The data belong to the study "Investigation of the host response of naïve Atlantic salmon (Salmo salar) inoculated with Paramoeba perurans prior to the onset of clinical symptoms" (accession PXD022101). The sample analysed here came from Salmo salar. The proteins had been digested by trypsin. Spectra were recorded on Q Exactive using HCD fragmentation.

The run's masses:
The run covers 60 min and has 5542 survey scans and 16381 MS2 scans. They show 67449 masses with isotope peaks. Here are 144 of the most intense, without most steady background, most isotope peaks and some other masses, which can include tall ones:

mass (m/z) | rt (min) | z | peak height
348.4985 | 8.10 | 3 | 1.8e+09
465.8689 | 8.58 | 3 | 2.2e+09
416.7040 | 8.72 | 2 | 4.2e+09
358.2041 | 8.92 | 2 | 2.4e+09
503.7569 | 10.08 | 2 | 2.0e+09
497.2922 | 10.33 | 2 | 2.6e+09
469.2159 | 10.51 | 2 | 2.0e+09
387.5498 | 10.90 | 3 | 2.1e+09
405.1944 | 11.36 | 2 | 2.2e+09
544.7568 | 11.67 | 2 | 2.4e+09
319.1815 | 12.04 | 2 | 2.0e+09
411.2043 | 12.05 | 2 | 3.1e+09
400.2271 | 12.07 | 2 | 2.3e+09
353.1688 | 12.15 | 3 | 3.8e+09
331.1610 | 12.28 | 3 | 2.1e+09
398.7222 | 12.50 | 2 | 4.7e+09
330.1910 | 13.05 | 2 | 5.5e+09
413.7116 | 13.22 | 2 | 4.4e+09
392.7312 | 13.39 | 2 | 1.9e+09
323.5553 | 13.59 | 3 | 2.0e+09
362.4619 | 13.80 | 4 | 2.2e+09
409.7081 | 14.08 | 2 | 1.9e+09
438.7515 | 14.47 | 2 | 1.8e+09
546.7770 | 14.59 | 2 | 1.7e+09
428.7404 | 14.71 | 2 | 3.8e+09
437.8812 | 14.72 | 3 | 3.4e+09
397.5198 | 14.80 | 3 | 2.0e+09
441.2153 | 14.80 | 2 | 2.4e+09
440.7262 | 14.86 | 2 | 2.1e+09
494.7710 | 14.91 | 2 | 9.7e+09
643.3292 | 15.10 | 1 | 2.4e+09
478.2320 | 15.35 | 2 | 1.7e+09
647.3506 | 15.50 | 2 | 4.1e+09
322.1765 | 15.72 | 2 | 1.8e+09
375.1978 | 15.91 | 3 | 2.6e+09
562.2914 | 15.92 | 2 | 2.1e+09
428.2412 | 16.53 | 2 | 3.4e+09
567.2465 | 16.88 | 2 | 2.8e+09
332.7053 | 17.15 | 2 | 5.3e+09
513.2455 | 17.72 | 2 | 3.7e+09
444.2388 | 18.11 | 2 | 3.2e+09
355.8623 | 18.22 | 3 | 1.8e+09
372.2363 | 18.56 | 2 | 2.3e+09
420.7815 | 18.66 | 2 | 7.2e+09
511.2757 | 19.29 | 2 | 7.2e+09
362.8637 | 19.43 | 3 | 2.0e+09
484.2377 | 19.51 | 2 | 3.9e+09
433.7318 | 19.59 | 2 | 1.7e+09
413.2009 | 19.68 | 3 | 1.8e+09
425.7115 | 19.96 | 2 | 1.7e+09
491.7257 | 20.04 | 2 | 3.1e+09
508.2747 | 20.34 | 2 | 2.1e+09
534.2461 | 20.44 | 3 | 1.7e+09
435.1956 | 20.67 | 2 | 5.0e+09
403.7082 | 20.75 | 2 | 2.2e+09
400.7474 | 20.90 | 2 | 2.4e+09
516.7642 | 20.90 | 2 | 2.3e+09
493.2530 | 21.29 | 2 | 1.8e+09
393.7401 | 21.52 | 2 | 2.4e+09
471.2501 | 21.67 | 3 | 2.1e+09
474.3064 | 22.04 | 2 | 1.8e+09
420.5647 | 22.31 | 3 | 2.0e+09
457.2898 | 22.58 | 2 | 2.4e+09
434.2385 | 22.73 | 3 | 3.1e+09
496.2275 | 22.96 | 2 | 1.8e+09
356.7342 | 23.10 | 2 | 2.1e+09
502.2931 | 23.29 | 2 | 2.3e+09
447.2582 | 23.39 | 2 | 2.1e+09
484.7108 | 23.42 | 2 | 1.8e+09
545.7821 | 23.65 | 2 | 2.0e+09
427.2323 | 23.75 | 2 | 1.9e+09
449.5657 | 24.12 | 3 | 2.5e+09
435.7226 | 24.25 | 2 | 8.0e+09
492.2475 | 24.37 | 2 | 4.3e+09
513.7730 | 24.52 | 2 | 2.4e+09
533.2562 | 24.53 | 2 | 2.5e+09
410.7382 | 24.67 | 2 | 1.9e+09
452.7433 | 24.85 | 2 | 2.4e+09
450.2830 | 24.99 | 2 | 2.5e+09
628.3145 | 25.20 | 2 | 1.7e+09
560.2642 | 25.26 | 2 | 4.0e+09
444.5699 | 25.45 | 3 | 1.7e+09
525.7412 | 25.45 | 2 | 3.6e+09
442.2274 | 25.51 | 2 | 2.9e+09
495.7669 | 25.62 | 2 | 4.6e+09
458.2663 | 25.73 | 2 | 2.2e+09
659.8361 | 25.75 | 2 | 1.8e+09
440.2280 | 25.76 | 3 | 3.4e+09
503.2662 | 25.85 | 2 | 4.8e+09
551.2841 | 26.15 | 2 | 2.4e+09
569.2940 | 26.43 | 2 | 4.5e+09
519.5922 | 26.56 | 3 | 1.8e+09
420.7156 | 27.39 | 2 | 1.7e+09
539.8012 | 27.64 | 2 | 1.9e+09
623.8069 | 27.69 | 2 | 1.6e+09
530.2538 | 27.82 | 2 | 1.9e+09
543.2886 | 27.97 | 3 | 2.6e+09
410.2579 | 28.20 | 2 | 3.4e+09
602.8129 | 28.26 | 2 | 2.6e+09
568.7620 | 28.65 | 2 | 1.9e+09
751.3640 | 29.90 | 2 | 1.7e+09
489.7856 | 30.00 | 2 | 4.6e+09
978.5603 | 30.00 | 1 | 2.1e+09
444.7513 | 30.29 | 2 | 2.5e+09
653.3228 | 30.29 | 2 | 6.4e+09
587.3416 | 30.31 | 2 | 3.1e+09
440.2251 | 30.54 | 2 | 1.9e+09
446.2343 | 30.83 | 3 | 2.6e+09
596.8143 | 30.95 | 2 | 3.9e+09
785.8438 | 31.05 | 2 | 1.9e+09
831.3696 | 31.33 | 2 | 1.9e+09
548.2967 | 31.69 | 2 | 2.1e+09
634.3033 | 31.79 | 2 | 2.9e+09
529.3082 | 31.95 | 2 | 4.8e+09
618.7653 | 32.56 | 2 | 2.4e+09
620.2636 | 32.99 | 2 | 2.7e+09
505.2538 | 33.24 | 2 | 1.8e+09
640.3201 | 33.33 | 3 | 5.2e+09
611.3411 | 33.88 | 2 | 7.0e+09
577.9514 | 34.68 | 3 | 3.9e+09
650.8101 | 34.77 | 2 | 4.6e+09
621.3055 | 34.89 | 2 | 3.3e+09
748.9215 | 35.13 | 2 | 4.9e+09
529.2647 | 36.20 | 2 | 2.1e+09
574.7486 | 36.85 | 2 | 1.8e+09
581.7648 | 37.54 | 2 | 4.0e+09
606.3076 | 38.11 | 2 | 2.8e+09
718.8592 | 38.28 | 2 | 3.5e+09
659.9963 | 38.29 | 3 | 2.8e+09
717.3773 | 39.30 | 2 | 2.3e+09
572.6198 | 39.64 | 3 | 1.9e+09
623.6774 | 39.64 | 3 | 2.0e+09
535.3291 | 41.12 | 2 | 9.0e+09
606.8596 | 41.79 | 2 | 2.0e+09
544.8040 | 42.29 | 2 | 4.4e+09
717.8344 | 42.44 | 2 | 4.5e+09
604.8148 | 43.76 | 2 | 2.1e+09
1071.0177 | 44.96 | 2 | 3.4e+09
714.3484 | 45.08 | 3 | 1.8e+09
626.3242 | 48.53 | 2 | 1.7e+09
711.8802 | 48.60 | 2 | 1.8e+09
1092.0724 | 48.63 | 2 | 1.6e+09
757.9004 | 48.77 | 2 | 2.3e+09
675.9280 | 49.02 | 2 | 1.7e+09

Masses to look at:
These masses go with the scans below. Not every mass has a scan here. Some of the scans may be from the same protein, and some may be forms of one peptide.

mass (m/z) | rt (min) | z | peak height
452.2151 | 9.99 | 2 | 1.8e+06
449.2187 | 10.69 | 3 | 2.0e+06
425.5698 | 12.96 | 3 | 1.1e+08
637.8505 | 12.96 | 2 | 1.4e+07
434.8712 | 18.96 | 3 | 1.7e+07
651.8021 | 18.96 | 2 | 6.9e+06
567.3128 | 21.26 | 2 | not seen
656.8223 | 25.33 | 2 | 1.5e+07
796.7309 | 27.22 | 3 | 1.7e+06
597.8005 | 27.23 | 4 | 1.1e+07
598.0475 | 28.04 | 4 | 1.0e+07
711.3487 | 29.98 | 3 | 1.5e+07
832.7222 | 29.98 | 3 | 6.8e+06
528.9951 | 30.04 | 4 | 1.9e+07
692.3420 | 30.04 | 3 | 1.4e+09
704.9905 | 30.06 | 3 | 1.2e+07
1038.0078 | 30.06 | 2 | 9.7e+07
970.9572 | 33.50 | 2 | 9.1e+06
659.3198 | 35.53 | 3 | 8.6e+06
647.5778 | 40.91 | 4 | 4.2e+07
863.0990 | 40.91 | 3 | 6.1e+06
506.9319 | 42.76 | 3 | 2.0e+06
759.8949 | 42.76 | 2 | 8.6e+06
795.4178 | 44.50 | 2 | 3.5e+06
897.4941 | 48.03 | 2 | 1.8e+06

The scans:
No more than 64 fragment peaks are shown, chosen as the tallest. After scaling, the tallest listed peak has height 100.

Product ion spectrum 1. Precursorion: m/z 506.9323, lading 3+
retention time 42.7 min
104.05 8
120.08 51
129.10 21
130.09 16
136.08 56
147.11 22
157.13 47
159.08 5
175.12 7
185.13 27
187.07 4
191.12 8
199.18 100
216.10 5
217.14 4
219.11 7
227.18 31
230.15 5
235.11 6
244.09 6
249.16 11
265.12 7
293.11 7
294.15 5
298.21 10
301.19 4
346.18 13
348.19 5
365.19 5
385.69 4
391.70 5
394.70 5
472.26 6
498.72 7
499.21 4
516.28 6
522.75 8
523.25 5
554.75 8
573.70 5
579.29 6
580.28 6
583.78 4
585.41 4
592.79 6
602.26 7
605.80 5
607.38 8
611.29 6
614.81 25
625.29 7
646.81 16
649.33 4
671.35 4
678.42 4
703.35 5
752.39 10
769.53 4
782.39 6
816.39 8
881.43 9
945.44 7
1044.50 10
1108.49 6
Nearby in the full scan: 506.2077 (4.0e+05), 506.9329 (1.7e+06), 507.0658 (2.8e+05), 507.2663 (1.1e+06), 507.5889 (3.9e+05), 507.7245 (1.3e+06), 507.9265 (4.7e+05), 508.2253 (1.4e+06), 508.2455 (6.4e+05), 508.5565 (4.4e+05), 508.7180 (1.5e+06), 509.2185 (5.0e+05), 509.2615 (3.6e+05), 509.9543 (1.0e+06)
Top hit: LLALYETISQAM[+15.9949]K plus a sodium ion in place of a proton (+21.982 Da), site not determined (90%)
From: Apolipoprotein A-I isoform X1 (LOC100136573, A0A1S3NQ06)
Fragment annotation: 104.05: immonium M, 129.10: y1-H2O, 130.09: y1-NH3, 136.08: immonium Y, 147.11: y1, 157.13: internal LA-CO, 185.13: internal LA, 199.18: a2, 216.10: internal SQ, 227.18: b2, 230.15: y2-CH4SO, 294.15: y2, 298.21: b3, 301.19: y3-CH4SO, 348.19: internal ALY, 365.19: y3, 516.28: y5-CH4SO, 522.75: y9-CH4SO^2, 554.75: y9^2, 579.29: y10-CH4SO^2, 580.28: y5, 611.29: y10^2, 614.81: y11-CH4SO^2, 646.81: y11^2, 671.35: y12-CH4SO^2, 703.35: y12^2, 881.43: y8-CH4SO, 945.44: y8, 1044.50: y9-CH4SO, 1108.49: y9

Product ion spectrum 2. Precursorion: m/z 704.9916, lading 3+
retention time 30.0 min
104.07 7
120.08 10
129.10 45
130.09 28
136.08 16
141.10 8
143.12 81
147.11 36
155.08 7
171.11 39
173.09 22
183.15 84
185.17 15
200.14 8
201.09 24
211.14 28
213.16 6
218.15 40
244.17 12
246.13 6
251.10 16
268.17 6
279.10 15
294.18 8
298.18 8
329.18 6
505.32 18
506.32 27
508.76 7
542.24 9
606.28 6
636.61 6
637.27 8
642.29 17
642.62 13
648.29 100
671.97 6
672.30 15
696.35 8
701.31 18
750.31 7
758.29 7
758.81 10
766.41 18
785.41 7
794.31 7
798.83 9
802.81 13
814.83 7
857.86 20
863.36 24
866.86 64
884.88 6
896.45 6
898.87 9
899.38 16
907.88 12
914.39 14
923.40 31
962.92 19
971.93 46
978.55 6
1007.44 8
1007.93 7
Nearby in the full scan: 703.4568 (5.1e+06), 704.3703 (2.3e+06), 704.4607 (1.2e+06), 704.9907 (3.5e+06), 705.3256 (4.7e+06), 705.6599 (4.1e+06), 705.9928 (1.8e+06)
Top hit: VAPLSEDFKGQMGPAAEEAK and a calcium ion in place of two protons (+37.947 Da), position not fixed by the fragments (40%)
From: Apolipoprotein A-I isoform X1 (LOC100136573, A0A1S3NQ06), if the peptide is right
Fragment annotation: 120.08: immonium F, 129.10: y1-H2O, 130.09: y1-NH3, 143.12: a2, 147.11: y1, 171.11: b2, 200.14: y2-H2O, 218.15: y2, 268.17: b3, 298.18: internal PLS, 329.18: y3-H2O, 648.29: y18^3, 671.97: y19^3, 701.31: y13^2, 750.31: y14-NH3^2, 814.83: y15-NH3^2, 857.86: y16-H2O^2, 866.86: y16^2, 914.39: y17-H2O^2, 923.40: y17^2, 962.92: y18-H2O^2, 971.93: y18^2, 1007.44: y19^2

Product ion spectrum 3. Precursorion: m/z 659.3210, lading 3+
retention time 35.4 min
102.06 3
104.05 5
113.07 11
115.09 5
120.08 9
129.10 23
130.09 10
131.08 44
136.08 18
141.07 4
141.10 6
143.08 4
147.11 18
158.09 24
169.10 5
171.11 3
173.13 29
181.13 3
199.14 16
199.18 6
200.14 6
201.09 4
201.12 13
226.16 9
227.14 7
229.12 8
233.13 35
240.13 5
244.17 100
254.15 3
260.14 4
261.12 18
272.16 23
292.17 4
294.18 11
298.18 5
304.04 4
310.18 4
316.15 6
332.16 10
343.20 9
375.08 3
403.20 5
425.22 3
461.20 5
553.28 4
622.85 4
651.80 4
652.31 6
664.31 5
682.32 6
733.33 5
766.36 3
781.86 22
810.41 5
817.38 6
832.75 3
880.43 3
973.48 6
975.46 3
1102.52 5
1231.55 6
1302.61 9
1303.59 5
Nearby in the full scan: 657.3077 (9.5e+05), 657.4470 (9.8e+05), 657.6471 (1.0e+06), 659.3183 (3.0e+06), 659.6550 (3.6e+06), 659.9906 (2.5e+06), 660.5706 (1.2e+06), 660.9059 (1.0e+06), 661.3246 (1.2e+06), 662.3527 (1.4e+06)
Top hit: [+57.0215]-TLAAPYAEEYKEQMFK (70%)
From: Apolipoprotein A-I isoform X1 (LOC100136573, A0A1S3NQ06), if the peptide is right
Fragment annotation: 102.06: immonium E, 104.05: immonium M, 115.09: internal AA-CO, 120.08: immonium F, 129.10: y1-H2O, 130.09: y1-NH3, 131.08: a1, 136.08: immonium Y, 141.10: internal AP-CO, 143.08: internal AA, 147.11: y1, 169.10: internal AP, 201.09: internal AE, 233.13: internal PY-CO, 240.13: internal AAP, 244.17: a2, 254.15: b2-H2O, 261.12: internal PY, 272.16: b2, 292.17: internal YK, 294.18: y2, 332.16: internal APY, 343.20: b3, 403.20: internal AAPY, 425.22: y3, 461.20: internal PYAE, 553.28: y4, 651.80: y10^2, 652.31: y10^2 13C, 664.31: y5-H2O, 682.32: y5, 733.33: y11^2, 781.86: y12^2, 810.41: y6, 817.38: y13^2, 973.48: y7, 1102.52: y8, 1231.55: y9, 1302.61: y10

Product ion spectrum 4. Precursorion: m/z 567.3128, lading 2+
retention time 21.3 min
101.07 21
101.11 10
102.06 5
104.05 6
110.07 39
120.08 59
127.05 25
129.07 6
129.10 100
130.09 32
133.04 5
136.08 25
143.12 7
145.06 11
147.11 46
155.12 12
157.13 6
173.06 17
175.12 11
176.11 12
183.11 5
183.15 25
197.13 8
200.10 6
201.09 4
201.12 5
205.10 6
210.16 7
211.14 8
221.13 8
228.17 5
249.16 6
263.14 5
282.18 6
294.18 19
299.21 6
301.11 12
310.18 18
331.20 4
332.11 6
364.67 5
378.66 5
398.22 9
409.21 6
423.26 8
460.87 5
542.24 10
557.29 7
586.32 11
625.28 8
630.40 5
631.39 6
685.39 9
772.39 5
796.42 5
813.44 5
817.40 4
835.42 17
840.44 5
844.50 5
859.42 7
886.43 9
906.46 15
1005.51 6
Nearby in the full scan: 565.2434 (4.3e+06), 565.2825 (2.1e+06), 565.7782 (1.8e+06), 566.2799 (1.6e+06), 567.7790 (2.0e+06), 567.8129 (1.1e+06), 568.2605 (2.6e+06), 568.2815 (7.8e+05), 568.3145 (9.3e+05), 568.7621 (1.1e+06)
Top hit: KVAPLSEDFK (99%)
From: Apolipoprotein A-I isoform X1 (LOC100136573, A0A1S3NQ06)
Fragment annotation: 101.11: a1, 102.06: immonium E, 120.08: immonium F, 129.10: y1-H2O, 130.09: y1-NH3, 147.11: y1, 210.16: b2-H2O, 211.14: b2-NH3, 228.17: b2, 282.18: b3-NH3, 294.18: y2, 299.21: b3, 332.11: internal SED, 409.21: y3, 542.24: internal PLSED, 625.28: y5, 835.42: y7, 840.44: b8, 906.46: y8

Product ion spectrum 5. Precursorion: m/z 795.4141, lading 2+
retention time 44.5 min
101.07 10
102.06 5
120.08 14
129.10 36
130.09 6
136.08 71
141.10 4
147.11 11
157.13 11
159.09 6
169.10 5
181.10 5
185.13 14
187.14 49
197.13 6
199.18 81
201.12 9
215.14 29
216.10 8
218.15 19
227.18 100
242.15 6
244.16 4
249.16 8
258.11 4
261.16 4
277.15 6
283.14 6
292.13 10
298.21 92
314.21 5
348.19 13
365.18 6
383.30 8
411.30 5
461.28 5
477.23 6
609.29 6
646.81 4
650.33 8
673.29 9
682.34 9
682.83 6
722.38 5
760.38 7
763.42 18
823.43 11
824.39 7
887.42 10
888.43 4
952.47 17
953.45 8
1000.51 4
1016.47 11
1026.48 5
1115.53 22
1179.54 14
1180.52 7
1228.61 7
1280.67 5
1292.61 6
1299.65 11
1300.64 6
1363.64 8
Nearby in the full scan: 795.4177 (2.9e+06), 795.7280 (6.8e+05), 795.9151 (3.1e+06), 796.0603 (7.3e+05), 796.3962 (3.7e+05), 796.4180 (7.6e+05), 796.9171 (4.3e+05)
Top hit: unknown

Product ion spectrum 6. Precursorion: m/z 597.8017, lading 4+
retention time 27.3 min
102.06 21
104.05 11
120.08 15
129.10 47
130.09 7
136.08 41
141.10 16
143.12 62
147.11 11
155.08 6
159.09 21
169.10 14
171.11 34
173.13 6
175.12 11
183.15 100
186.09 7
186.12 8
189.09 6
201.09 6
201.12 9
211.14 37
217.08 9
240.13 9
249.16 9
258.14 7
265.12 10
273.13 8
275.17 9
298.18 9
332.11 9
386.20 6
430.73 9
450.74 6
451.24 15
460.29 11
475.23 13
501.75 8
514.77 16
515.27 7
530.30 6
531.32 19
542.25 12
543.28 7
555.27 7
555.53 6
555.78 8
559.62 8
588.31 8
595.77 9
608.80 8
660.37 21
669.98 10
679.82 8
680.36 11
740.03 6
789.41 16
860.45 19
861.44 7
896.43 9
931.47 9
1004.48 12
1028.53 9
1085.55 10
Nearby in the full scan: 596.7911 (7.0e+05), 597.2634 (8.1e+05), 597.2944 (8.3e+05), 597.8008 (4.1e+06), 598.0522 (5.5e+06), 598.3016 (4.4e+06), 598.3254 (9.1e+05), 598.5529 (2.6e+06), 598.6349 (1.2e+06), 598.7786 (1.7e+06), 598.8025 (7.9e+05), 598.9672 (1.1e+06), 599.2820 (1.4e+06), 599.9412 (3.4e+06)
Top hit: VAPLSEDFKGQMGPAAEEAK[+57.0215]QK (90%)
From: Apolipoprotein A-I isoform X1 (LOC100136573, A0A1S3NQ06)
Fragment annotation: 102.06: immonium E, 104.05: immonium M, 120.08: immonium F, 129.10: y1-H2O, 130.09: y1-NH3, 143.12: a2, 147.11: y1, 171.11: b2, 240.13: internal PAA, 258.14: y2-NH3, 275.17: y2, 298.18: internal PLS, 332.11: internal SED, 386.20: y6-H2O^2, 430.73: y7^2, 460.29: y3, 514.77: y9^2, 531.32: y4, 542.25: internal PLSED, 543.28: y10^2, 555.27: y20^4, 555.53: y20^4 13C, 555.78: y20^4 13C2, 559.62: y15^3, 608.80: y11^2, 660.37: y5, 669.98: y18^3, 740.03: y20^3, 789.41: y6, 860.45: y7, 896.43: y16^2, 931.47: y8, 1004.48: y18^2, 1028.53: y9, 1085.55: y10

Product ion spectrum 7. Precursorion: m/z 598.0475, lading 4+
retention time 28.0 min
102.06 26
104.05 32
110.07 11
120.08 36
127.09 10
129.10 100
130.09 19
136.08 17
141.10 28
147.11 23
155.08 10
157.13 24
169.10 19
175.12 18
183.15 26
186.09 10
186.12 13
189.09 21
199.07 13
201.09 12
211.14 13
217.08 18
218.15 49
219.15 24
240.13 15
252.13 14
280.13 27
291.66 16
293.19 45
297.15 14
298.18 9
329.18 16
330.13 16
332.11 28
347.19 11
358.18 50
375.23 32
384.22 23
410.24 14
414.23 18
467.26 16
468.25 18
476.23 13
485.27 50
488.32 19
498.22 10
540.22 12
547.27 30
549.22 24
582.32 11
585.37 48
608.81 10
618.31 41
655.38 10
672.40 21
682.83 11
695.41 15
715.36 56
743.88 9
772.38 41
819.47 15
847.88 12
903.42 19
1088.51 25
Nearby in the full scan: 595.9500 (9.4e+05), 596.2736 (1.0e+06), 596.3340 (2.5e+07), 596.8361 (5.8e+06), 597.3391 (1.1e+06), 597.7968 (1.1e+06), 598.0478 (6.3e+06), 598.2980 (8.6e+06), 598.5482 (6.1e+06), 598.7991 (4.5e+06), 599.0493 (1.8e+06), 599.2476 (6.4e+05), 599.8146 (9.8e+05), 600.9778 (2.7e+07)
Top hit: [+57.0215]-EKVAPLSEDFKGQMGPAAEEAK (50%) / EK[+57.0215]VAPLSEDFKGQMGPAAEEAK (25%)
From: Apolipoprotein A-I isoform X1 (LOC100136573, A0A1S3NQ06), if the peptide is right
Fragment annotation (top candidate): 102.06: immonium E, 104.05: immonium M, 120.08: immonium F, 127.09: internal GP-CO, 129.10: y1-H2O, 130.09: y1-NH3, 141.10: internal AP-CO, 147.11: y1, 155.08: internal GP, 169.10: internal AP, 183.15: internal PL-CO, 186.09: internal GQ, 186.12: internal KG, 189.09: internal SE-CO, 199.07: internal SE-H2O, 201.09: internal AE, 211.14: internal PL, 217.08: internal SE, 218.15: y2, 240.13: internal PAA, 291.66: b5^2, 297.15: b2-H2O, 298.18: internal PLS, 329.18: y3-H2O, 330.13: internal AEE, 332.11: internal SED, 347.19: y3, 358.18: y7^2, 414.23: b3, 467.26: b4-H2O, 468.25: b4-NH3, 476.23: y4, 485.27: b4, 498.22: internal PAAEE, 547.27: y5, 582.32: b5, 608.81: y12^2, 618.31: y6, 695.41: b6, 715.36: y7, 743.88: b13^2, 772.38: y8, 847.88: y16^2, 903.42: y9, 1088.51: y11

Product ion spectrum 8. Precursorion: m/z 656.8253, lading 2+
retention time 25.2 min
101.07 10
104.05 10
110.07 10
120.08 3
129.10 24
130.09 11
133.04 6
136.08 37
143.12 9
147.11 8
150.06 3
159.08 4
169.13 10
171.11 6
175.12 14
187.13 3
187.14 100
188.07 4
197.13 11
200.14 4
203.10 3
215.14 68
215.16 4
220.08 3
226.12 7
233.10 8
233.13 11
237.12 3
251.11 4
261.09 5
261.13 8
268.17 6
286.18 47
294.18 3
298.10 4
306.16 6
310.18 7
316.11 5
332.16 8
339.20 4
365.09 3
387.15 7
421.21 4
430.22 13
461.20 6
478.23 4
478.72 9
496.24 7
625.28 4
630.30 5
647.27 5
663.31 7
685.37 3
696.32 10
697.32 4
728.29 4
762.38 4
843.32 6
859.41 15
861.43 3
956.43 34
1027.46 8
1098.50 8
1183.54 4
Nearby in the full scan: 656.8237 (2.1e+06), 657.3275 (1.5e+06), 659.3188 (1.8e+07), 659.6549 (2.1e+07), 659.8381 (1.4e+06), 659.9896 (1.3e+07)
Top hit: TLAAPYAEE[+57.0215]YK (70%)
From: Apolipoprotein A-I isoform X1 (LOC100136573, A0A1S3NQ06), if the peptide is right
Fragment annotation: 129.10: y1-H2O, 130.09: y1-NH3, 136.08: immonium Y, 147.11: y1, 187.14: a2, 197.13: b2-H2O, 215.14: b2, 233.13: internal PY-CO, 261.13: internal PY, 268.17: b3-H2O, 286.18: b3, 310.18: y2, 316.11: internal EE[+57.0215], 332.16: internal APY, 339.20: b4-H2O, 387.15: internal AEE[+57.0215], 461.20: internal PYAE, 478.23: y3-H2O, 478.72: y7^2, 496.24: y3, 625.28: y4, 647.27: internal PYAEE[+57.0215], 696.32: y5, 956.43: y7, 1027.46: y8, 1098.50: y9

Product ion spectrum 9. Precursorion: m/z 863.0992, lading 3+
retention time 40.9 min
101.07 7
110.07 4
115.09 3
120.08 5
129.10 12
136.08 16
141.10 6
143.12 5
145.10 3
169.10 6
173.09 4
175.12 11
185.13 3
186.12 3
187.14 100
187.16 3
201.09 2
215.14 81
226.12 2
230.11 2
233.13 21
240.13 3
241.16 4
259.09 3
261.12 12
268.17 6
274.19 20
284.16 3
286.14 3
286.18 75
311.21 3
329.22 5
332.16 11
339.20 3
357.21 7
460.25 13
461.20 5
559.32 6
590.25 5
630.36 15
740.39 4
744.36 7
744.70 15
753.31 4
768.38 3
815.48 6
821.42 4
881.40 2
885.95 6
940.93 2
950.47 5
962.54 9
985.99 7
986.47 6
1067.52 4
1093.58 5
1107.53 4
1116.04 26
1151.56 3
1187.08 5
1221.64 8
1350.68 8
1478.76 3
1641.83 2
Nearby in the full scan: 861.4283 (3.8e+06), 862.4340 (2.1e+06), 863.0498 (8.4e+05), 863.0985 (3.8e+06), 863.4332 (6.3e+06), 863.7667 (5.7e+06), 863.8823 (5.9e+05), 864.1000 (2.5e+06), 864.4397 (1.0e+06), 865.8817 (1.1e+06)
Top hit: TLAAPYAEEYKEQMFK[+57.0215]AVGEVR (90%)
From: Apolipoprotein A-I isoform X1 (LOC100136573, A0A1S3NQ06)
Fragment annotation: 101.07: immonium Q, 120.08: immonium F, 136.08: immonium Y, 141.10: internal AP-CO, 169.10: internal AP, 173.09: internal AE-CO, 175.12: y1, 185.13: internal LA, 187.14: a2, 201.09: internal AE, 215.14: b2, 233.13: internal PY-CO, 240.13: internal AAP, 259.09: internal EE, 261.12: internal PY, 268.17: b3-H2O, 274.19: y2, 286.18: b3, 329.22: a4, 332.16: internal APY, 339.20: b4-H2O, 357.21: b4, 460.25: y4, 461.20: internal PYAE, 559.32: y5, 590.25: internal PYAEE, 630.36: y6, 753.31: internal PYAEEY, 815.48: y7, 821.42: y13^2, 885.95: y14^2, 950.47: y15^2, 962.54: y8, 985.99: y16^2, 1067.52: y17^2, 1093.58: y9, 1107.53: y18-NH3^2, 1116.04: y18^2, 1151.56: y19^2, 1187.08: y20^2, 1221.64: y10, 1350.68: y11, 1641.83: y13

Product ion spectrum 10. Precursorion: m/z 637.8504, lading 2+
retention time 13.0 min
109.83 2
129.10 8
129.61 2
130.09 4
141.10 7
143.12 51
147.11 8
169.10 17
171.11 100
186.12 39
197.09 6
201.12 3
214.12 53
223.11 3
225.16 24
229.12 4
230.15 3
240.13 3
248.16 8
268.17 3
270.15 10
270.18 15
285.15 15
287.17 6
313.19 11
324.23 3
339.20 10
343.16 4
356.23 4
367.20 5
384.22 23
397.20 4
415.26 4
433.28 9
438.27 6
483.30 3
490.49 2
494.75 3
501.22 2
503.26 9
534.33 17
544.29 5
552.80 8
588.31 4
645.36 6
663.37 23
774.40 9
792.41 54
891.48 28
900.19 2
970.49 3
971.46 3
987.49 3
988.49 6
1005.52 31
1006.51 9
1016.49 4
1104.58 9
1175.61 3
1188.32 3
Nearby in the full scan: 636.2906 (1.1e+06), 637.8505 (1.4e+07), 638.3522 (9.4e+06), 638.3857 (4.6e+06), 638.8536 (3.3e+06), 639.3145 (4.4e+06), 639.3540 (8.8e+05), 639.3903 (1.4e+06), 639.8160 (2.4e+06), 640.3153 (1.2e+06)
Top hit: VAVNVEETK[+57.0215]TK (90%)
From: Apolipoprotein A-I isoform X1 (LOC100136573, A0A1S3NQ06)
Fragment annotation: 129.10: y1-H2O, 130.09: y1-NH3, 143.12: a2, 147.11: y1, 171.11: b2, 186.12: internal VN-CO, 201.12: internal VE-CO, 214.12: internal VN, 229.12: internal VE, 230.15: y2-H2O, 248.16: y2, 270.18: b3, 285.15: internal AVN, 287.17: internal TK[+57.0215], 313.19: internal VNV, 343.16: internal NVE, 356.23: a4, 367.20: b4-NH3, 384.22: b4, 415.26: y3-H2O, 433.28: y3, 483.30: b5, 494.75: y8-NH3^2, 503.26: y8^2, 534.33: y4, 544.29: y9-NH3^2, 552.80: y9^2, 588.31: y10^2, 645.36: y5-H2O, 663.37: y5, 774.40: y6-H2O, 792.41: y6, 891.48: y7, 988.49: y8-NH3, 1005.52: y8, 1104.58: y9

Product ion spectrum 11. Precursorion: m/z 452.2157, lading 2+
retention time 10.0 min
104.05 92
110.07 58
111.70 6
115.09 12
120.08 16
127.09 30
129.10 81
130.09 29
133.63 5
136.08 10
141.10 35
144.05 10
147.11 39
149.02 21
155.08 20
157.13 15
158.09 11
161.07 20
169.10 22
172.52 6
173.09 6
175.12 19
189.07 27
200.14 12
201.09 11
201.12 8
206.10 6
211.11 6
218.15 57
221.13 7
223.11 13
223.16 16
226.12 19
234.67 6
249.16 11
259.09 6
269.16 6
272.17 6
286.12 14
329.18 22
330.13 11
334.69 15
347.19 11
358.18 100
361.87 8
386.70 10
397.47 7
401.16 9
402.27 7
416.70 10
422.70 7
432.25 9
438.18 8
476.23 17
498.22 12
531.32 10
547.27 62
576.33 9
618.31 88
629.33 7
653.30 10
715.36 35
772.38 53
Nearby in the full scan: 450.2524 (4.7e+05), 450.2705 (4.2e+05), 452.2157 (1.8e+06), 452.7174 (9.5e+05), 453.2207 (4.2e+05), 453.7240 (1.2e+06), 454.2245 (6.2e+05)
Top hit: MGPAAEEAK (99%)
From: Apolipoprotein A-I isoform X1 (LOC100136573, A0A1S3NQ06)
Fragment annotation: 104.05: immonium M, 127.09: internal GP-CO, 129.10: y1-H2O, 130.09: y1-NH3, 141.10: internal PA-CO, 147.11: y1, 155.08: internal GP, 161.07: a2, 169.10: internal PA, 173.09: internal AE-CO, 189.07: b2, 200.14: y2-H2O, 201.09: internal AE, 201.12: y2-NH3, 218.15: y2, 226.12: internal GPA, 286.12: b3, 329.18: y3-H2O, 330.13: internal AEE, 347.19: y3, 358.18: y7^2, 386.70: y8^2, 401.16: internal AAEE, 476.23: y4, 498.22: internal PAAEE, 547.27: y5, 618.31: y6, 715.36: y7, 772.38: y8

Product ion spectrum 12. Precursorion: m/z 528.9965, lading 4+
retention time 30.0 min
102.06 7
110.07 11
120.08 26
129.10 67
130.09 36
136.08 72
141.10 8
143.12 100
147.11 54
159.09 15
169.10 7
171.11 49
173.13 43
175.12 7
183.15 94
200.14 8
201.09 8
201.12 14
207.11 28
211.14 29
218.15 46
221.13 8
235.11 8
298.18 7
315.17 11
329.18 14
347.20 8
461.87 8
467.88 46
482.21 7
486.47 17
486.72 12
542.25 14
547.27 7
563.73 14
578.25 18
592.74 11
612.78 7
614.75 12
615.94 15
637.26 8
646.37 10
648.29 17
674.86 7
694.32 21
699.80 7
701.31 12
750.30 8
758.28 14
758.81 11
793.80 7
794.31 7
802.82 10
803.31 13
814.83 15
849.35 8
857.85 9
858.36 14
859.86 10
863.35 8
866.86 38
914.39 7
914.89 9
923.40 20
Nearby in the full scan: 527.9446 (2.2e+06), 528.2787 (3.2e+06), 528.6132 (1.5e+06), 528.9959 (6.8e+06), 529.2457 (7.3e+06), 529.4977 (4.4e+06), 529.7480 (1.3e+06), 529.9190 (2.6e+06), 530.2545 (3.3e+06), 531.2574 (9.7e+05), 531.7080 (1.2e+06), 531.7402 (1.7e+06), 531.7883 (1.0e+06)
Top hit: not identified

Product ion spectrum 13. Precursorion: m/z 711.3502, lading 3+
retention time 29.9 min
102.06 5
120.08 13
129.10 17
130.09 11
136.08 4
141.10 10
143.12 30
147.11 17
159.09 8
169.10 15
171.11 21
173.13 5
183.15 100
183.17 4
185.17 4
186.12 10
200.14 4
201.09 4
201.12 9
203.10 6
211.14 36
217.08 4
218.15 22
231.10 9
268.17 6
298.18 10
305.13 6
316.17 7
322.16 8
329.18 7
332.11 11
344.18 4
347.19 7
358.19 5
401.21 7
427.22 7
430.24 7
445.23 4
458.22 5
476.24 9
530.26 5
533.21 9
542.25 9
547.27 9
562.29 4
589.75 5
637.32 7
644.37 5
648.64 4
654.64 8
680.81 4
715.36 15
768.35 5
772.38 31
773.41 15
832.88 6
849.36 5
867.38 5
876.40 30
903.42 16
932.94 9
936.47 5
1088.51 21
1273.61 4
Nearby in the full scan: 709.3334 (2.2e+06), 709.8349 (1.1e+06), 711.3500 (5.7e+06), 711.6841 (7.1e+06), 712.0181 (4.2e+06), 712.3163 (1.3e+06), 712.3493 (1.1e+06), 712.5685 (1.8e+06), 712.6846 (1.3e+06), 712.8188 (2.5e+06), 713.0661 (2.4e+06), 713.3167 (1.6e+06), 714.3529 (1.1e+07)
Against scan 6, the neutral mass is about 256.15 Da lighter. Recurring here: scan 6's b2 and y1. Shifted by that mass, divided by the ion's charge: that scan's y9 to 772.38 (y8 here), y16^2 to 768.35 (y14^2 here), y18^2 to 876.40 (y16^2 here), y20^3 to 654.64 (y18^3 here).
Top hit: VAPLSEDFK[+57.0215]GQMGPAAEEAK (75%)
From: Apolipoprotein A-I isoform X1 (LOC100136573, A0A1S3NQ06), if the peptide is right
Fragment annotation: 102.06: immonium E, 120.08: immonium F, 129.10: y1-H2O, 130.09: y1-NH3, 141.10: internal AP-CO, 143.12: a2, 147.11: y1, 169.10: internal AP, 171.11: b2, 183.15: internal PL-CO, 200.14: y2-H2O, 201.09: internal AE, 201.12: y2-NH3, 211.14: internal PL, 217.08: internal SE, 218.15: y2, 268.17: b3, 298.18: internal PLS, 329.18: y3-H2O, 332.11: internal SED, 347.19: y3, 358.19: y7^2, 427.22: internal PLSE, 458.22: y4-H2O, 476.24: y4, 542.25: internal PLSED, 547.27: y5, 637.32: y12^2, 654.64: y18^3, 715.36: y7, 768.35: y14^2, 772.38: y8, 832.88: y15^2, 876.40: y16^2, 903.42: y9, 932.94: y17^2, 1088.51: y11

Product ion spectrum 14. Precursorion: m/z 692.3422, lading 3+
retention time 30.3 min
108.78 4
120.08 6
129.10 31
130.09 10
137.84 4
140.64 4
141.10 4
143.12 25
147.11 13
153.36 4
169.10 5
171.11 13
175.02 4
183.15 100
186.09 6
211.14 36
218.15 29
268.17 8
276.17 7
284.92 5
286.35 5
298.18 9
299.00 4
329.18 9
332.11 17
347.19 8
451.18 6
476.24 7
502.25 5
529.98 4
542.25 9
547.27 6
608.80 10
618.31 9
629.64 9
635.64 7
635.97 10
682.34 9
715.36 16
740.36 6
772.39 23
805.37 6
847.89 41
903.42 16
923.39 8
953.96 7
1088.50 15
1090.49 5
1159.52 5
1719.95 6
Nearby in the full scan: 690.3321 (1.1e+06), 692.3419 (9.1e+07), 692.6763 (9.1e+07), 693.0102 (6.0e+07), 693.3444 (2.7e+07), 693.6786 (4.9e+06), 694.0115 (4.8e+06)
Compared with scan 6, the neutral mass is about 313.17 Da lighter. Recurring here: scan 6's b2 and y1. Shifted by that mass: that scan's y4 to 218.15 (y2 here), y5 to 347.19 (y3 here), y6 to 476.24 (y4 here), y7 to 547.27 (y5 here), y8 to 618.31 (y6 here).
Top hit: VAPLSEDFKGQMGPAAEEAK (99%)
From: Apolipoprotein A-I isoform X1 (LOC100136573, A0A1S3NQ06)
Fragment annotation: 120.08: immonium F, 129.10: y1-H2O, 130.09: y1-NH3, 141.10: internal AP-CO, 143.12: a2, 147.11: y1, 169.10: internal AP, 171.11: b2, 183.15: internal PL-CO, 186.09: internal GQ, 211.14: internal PL, 218.15: y2, 268.17: b3, 276.17: internal FK, 298.18: internal PLS, 329.18: y3-H2O, 332.11: internal SED, 347.19: y3, 476.24: y4, 542.25: internal PLSED, 547.27: y5, 608.80: y12^2, 618.31: y6, 635.64: y18^3, 635.97: y18^3 13C, 682.34: y13^2, 715.36: y7, 772.39: y8, 847.89: y16^2, 903.42: y9, 1088.50: y11

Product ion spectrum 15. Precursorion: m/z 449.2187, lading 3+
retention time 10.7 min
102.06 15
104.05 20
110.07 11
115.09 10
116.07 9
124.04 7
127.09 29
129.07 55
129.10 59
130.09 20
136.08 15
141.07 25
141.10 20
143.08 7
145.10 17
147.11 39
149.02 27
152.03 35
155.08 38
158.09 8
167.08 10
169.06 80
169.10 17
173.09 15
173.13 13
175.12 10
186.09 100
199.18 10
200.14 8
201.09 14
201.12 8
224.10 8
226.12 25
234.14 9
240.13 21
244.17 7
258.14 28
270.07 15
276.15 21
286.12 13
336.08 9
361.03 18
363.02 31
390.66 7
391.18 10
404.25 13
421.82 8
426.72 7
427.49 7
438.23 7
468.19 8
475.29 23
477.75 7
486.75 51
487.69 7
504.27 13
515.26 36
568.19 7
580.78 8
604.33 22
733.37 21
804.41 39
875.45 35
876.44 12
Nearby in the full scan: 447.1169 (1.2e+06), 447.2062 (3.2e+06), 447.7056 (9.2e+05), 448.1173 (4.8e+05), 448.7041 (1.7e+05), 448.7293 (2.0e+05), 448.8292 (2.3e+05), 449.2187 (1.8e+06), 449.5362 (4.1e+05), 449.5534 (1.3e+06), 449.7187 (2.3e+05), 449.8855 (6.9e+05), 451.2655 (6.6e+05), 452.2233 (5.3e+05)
Top hit: GQMGPAAEEAKQ[+0.9840]K (99%)
From: Apolipoprotein A-I isoform X1 (LOC100136573, A0A1S3NQ06)
Fragment annotation: 102.06: immonium E, 104.05: immonium M, 115.09: internal AA-CO, 127.09: internal GP-CO, 129.10: y1-H2O, 130.09: y1-NH3, 141.10: internal PA-CO, 143.08: internal AA, 147.11: y1, 155.08: internal GP, 158.09: a2, 169.06: b2-NH3, 169.10: internal PA, 173.09: internal AE-CO, 186.09: b2, 200.14: internal AK, 201.09: internal AE, 226.12: internal GPA, 240.13: internal PAA, 258.14: y2-H2O, 276.15: y2, 286.12: internal MGP, 404.25: y3, 438.23: y8^2, 475.29: y4, 477.75: y9-H2O^2, 486.75: y9^2, 515.26: y10^2, 580.78: y11^2, 604.33: y5, 733.37: y6, 804.41: y7, 875.45: y8

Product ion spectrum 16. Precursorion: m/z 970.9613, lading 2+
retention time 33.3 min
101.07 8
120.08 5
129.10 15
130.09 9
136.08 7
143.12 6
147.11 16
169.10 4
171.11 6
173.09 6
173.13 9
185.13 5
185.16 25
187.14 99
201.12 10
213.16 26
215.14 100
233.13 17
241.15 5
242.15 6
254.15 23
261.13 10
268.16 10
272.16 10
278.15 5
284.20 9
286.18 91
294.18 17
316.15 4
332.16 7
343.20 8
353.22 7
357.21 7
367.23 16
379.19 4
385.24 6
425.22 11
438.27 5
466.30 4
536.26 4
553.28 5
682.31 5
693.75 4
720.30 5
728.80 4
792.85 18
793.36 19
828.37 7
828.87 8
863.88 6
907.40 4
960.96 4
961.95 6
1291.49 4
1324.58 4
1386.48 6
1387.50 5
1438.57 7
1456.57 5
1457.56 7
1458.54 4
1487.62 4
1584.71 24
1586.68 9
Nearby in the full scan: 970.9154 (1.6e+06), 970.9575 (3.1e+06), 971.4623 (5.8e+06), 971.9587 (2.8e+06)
Against scan 9, the neutral mass is about 646.37 Da lighter. Shared peaks include scan 9's b2, b3 and b4. Moved by the same mass, divided by the ion's charge: that scan's y18^2 to 792.85 (y12^2 here), y19^2 to 828.37 (y13^2 here), y20^2 to 863.88 (y14^2 here).
Top hit: TLAAPYAEEYKEQMFK plus a sodium ion in place of a proton (+21.982 Da), site not determined (90%)
From: Apolipoprotein A-I isoform X1 (LOC100136573, A0A1S3NQ06)
Fragment annotation: 101.07: immonium Q, 120.08: immonium F, 129.10: y1-H2O, 130.09: y1-NH3, 136.08: immonium Y, 147.11: y1, 169.10: internal AP, 185.13: internal LA, 187.14: a2, 215.14: b2, 233.13: internal PY-CO, 261.13: internal PY, 268.16: b3-H2O, 286.18: b3, 294.18: y2, 332.16: internal APY, 353.22: internal LAAP, 357.21: b4, 425.22: y3, 536.26: y4-NH3, 553.28: y4, 682.31: y5, 792.85: y12^2, 793.36: y12^2 13C, 828.37: y13^2, 828.87: y13^2 13C, 863.88: y14^2, 961.95: parent-H2O^2, 1324.58: y10, 1584.71: y12

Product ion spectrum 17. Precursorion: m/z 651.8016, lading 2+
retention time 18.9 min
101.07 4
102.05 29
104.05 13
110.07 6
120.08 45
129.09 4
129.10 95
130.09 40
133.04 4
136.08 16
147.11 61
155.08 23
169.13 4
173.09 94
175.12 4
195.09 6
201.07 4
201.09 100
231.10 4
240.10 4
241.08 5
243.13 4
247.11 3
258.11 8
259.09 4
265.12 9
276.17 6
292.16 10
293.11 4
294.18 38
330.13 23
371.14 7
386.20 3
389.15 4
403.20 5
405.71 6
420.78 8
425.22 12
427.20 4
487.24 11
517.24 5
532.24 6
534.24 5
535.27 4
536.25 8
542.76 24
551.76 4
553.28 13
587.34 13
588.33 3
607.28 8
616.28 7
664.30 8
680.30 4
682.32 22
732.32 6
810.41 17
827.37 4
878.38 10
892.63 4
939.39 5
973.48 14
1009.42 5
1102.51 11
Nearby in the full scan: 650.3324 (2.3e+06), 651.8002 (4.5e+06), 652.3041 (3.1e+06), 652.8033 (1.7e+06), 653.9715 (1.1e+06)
Against scan 16, the neutral mass is about 638.32 Da lighter. The peaks in common include scan 16's y1, y2, y3, y4 and y5.
Top hit: AEEYKEQMFK (99%)
From: Apolipoprotein A-I isoform X1 (LOC100136573, A0A1S3NQ06)
Fragment annotation: 101.07: immonium Q, 102.05: immonium E, 104.05: immonium M, 120.08: immonium F, 129.10: y1-H2O, 130.09: y1-NH3, 136.08: immonium Y, 147.11: y1, 173.09: a2, 201.09: b2, 231.10: internal EE-CO, 240.10: internal EQ-H2O, 241.08: internal EE-H2O, 258.11: internal EQ, 259.09: internal EE, 265.12: internal EY-CO, 276.17: y2-H2O, 292.16: internal YK, 293.11: internal EY, 294.18: y2, 330.13: b3, 371.14: internal EQM-H2O, 386.20: internal KEQ, 389.15: internal EQM, 405.71: y6^2, 425.22: y3, 487.24: y7^2, 517.24: internal KEQM, 535.27: y4-H2O, 536.25: y4-NH3, 542.76: y8-H2O^2, 551.76: y8^2, 553.28: y4, 607.28: y9-H2O^2, 616.28: y9^2, 664.30: y5-H2O, 682.32: y5, 732.32: b6-H2O, 810.41: y6, 878.38: b7, 973.48: y7, 1009.42: b8, 1102.51: y8

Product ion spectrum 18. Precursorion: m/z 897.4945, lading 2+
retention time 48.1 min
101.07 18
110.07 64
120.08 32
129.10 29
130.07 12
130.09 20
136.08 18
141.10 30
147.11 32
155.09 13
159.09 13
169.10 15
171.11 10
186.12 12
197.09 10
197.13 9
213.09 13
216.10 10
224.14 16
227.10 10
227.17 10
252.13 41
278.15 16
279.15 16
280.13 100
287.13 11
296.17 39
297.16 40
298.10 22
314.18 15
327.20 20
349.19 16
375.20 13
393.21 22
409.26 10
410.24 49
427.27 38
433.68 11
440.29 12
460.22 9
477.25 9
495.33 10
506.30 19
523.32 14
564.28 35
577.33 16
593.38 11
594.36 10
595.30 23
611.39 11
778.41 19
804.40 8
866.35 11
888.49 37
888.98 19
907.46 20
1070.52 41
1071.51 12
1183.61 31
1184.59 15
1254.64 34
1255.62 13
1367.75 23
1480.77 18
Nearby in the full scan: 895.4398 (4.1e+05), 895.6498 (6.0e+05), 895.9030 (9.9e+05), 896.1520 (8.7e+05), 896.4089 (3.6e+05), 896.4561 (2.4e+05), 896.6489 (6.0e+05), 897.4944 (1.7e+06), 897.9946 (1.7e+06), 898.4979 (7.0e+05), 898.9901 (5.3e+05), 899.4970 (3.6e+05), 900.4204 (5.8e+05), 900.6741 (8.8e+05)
Top hit: QK[+57.0215]LLALYETISQAMK (75%)
From: Apolipoprotein A-I isoform X1 (LOC100136573, A0A1S3NQ06), if the peptide is right
Fragment annotation: 101.07: a1, 129.10: y1-H2O, 130.09: y1-NH3, 136.08: immonium Y, 147.11: y1, 216.10: internal SQ, 227.17: internal LL, 278.15: y2, 287.13: internal SQA, 296.17: b2-H2O, 297.16: b2-NH3, 314.18: b2, 349.19: y3, 409.26: b3-H2O, 410.24: b3-NH3, 427.27: b3, 460.22: y4-NH3, 477.25: y4, 523.32: b4-NH3, 564.28: y5, 593.38: b5-H2O, 594.36: b5-NH3, 611.39: b5, 778.41: y7, 888.49: parent-H2O^2, 888.98: parent-NH3^2, 907.46: y8, 1070.52: y9, 1183.61: y10, 1254.64: y11

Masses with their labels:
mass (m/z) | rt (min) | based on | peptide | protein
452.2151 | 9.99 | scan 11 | MGPAAEEAK | Apolipoprotein A-I isoform X1 (A0A1S3NQ06)
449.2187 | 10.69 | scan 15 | GQMGPAAEEAKQ[+0.9840]K | Apolipoprotein A-I isoform X1 (A0A1S3NQ06)
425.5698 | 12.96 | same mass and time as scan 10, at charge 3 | VAVNVEETK[+57.0215]TK | Apolipoprotein A-I isoform X1 (A0A1S3NQ06)
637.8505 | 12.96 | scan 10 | VAVNVEETK[+57.0215]TK | Apolipoprotein A-I isoform X1 (A0A1S3NQ06)
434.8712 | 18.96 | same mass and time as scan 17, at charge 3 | AEEYKEQMFK | Apolipoprotein A-I isoform X1 (A0A1S3NQ06)
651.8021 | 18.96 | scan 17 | AEEYKEQMFK | Apolipoprotein A-I isoform X1 (A0A1S3NQ06)
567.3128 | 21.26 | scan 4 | KVAPLSEDFK | Apolipoprotein A-I isoform X1 (A0A1S3NQ06)
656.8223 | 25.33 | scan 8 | TLAAPYAEE[+57.0215]YK (uncertain) | Apolipoprotein A-I isoform X1 (A0A1S3NQ06), if the peptide is right
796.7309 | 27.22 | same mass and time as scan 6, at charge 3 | VAPLSEDFKGQMGPAAEEAK[+57.0215]QK | Apolipoprotein A-I isoform X1 (A0A1S3NQ06)
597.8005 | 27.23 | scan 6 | VAPLSEDFKGQMGPAAEEAK[+57.0215]QK | Apolipoprotein A-I isoform X1 (A0A1S3NQ06)
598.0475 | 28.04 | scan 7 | [+57.0215]-EKVAPLSEDFKGQMGPAAEEAK (only a guess) | Apolipoprotein A-I isoform X1 (A0A1S3NQ06), if the peptide is right
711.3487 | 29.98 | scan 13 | VAPLSEDFK[+57.0215]GQMGPAAEEAK (uncertain) | Apolipoprotein A-I isoform X1 (A0A1S3NQ06), if the peptide is right
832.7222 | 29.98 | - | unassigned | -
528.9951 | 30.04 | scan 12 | unassigned | -
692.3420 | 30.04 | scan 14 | VAPLSEDFKGQMGPAAEEAK | Apolipoprotein A-I isoform X1 (A0A1S3NQ06)
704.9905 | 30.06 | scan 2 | VAPLSEDFKGQMGPAAEEAK, carrying a calcium ion in place of two protons (+37.947 Da) at an undetermined site (only a guess) | Apolipoprotein A-I isoform X1 (A0A1S3NQ06), if the peptide is right
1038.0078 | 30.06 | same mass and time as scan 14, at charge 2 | VAPLSEDFKGQMGPAAEEAK | Apolipoprotein A-I isoform X1 (A0A1S3NQ06)
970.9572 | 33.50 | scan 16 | TLAAPYAEEYKEQMFK, carrying a sodium ion in place of a proton (+21.982 Da) at an undetermined site | Apolipoprotein A-I isoform X1 (A0A1S3NQ06)
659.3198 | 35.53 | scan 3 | [+57.0215]-TLAAPYAEEYKEQMFK (uncertain) | Apolipoprotein A-I isoform X1 (A0A1S3NQ06), if the peptide is right
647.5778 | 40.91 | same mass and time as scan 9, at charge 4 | TLAAPYAEEYKEQMFK[+57.0215]AVGEVR | Apolipoprotein A-I isoform X1 (A0A1S3NQ06)
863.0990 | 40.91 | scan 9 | TLAAPYAEEYKEQMFK[+57.0215]AVGEVR | Apolipoprotein A-I isoform X1 (A0A1S3NQ06)
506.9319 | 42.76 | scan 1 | LLALYETISQAM[+15.9949]K with a sodium ion in place of a proton (+21.982 Da) (unlocalised) | Apolipoprotein A-I isoform X1 (A0A1S3NQ06)
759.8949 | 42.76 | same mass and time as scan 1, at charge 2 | LLALYETISQAM[+15.9949]K + a sodium ion in place of a proton (+21.982 Da) (site open) | Apolipoprotein A-I isoform X1 (A0A1S3NQ06)
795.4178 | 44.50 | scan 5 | unassigned | -
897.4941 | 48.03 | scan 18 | QK[+57.0215]LLALYETISQAMK (uncertain) | Apolipoprotein A-I isoform X1 (A0A1S3NQ06), if the peptide is right

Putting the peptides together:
- Scans 1, 4, 6, 9, 10, 11, 14, 15, 16 and 17: 10 peptides of Apolipoprotein A-I isoform X1 (LOC100136573, A0A1S3NQ06). These scans cover residues 172-182, 203-224 and 226-261 of its 262 residues. Scans 2, 3, 7, 8, 13 and 18 may belong here too.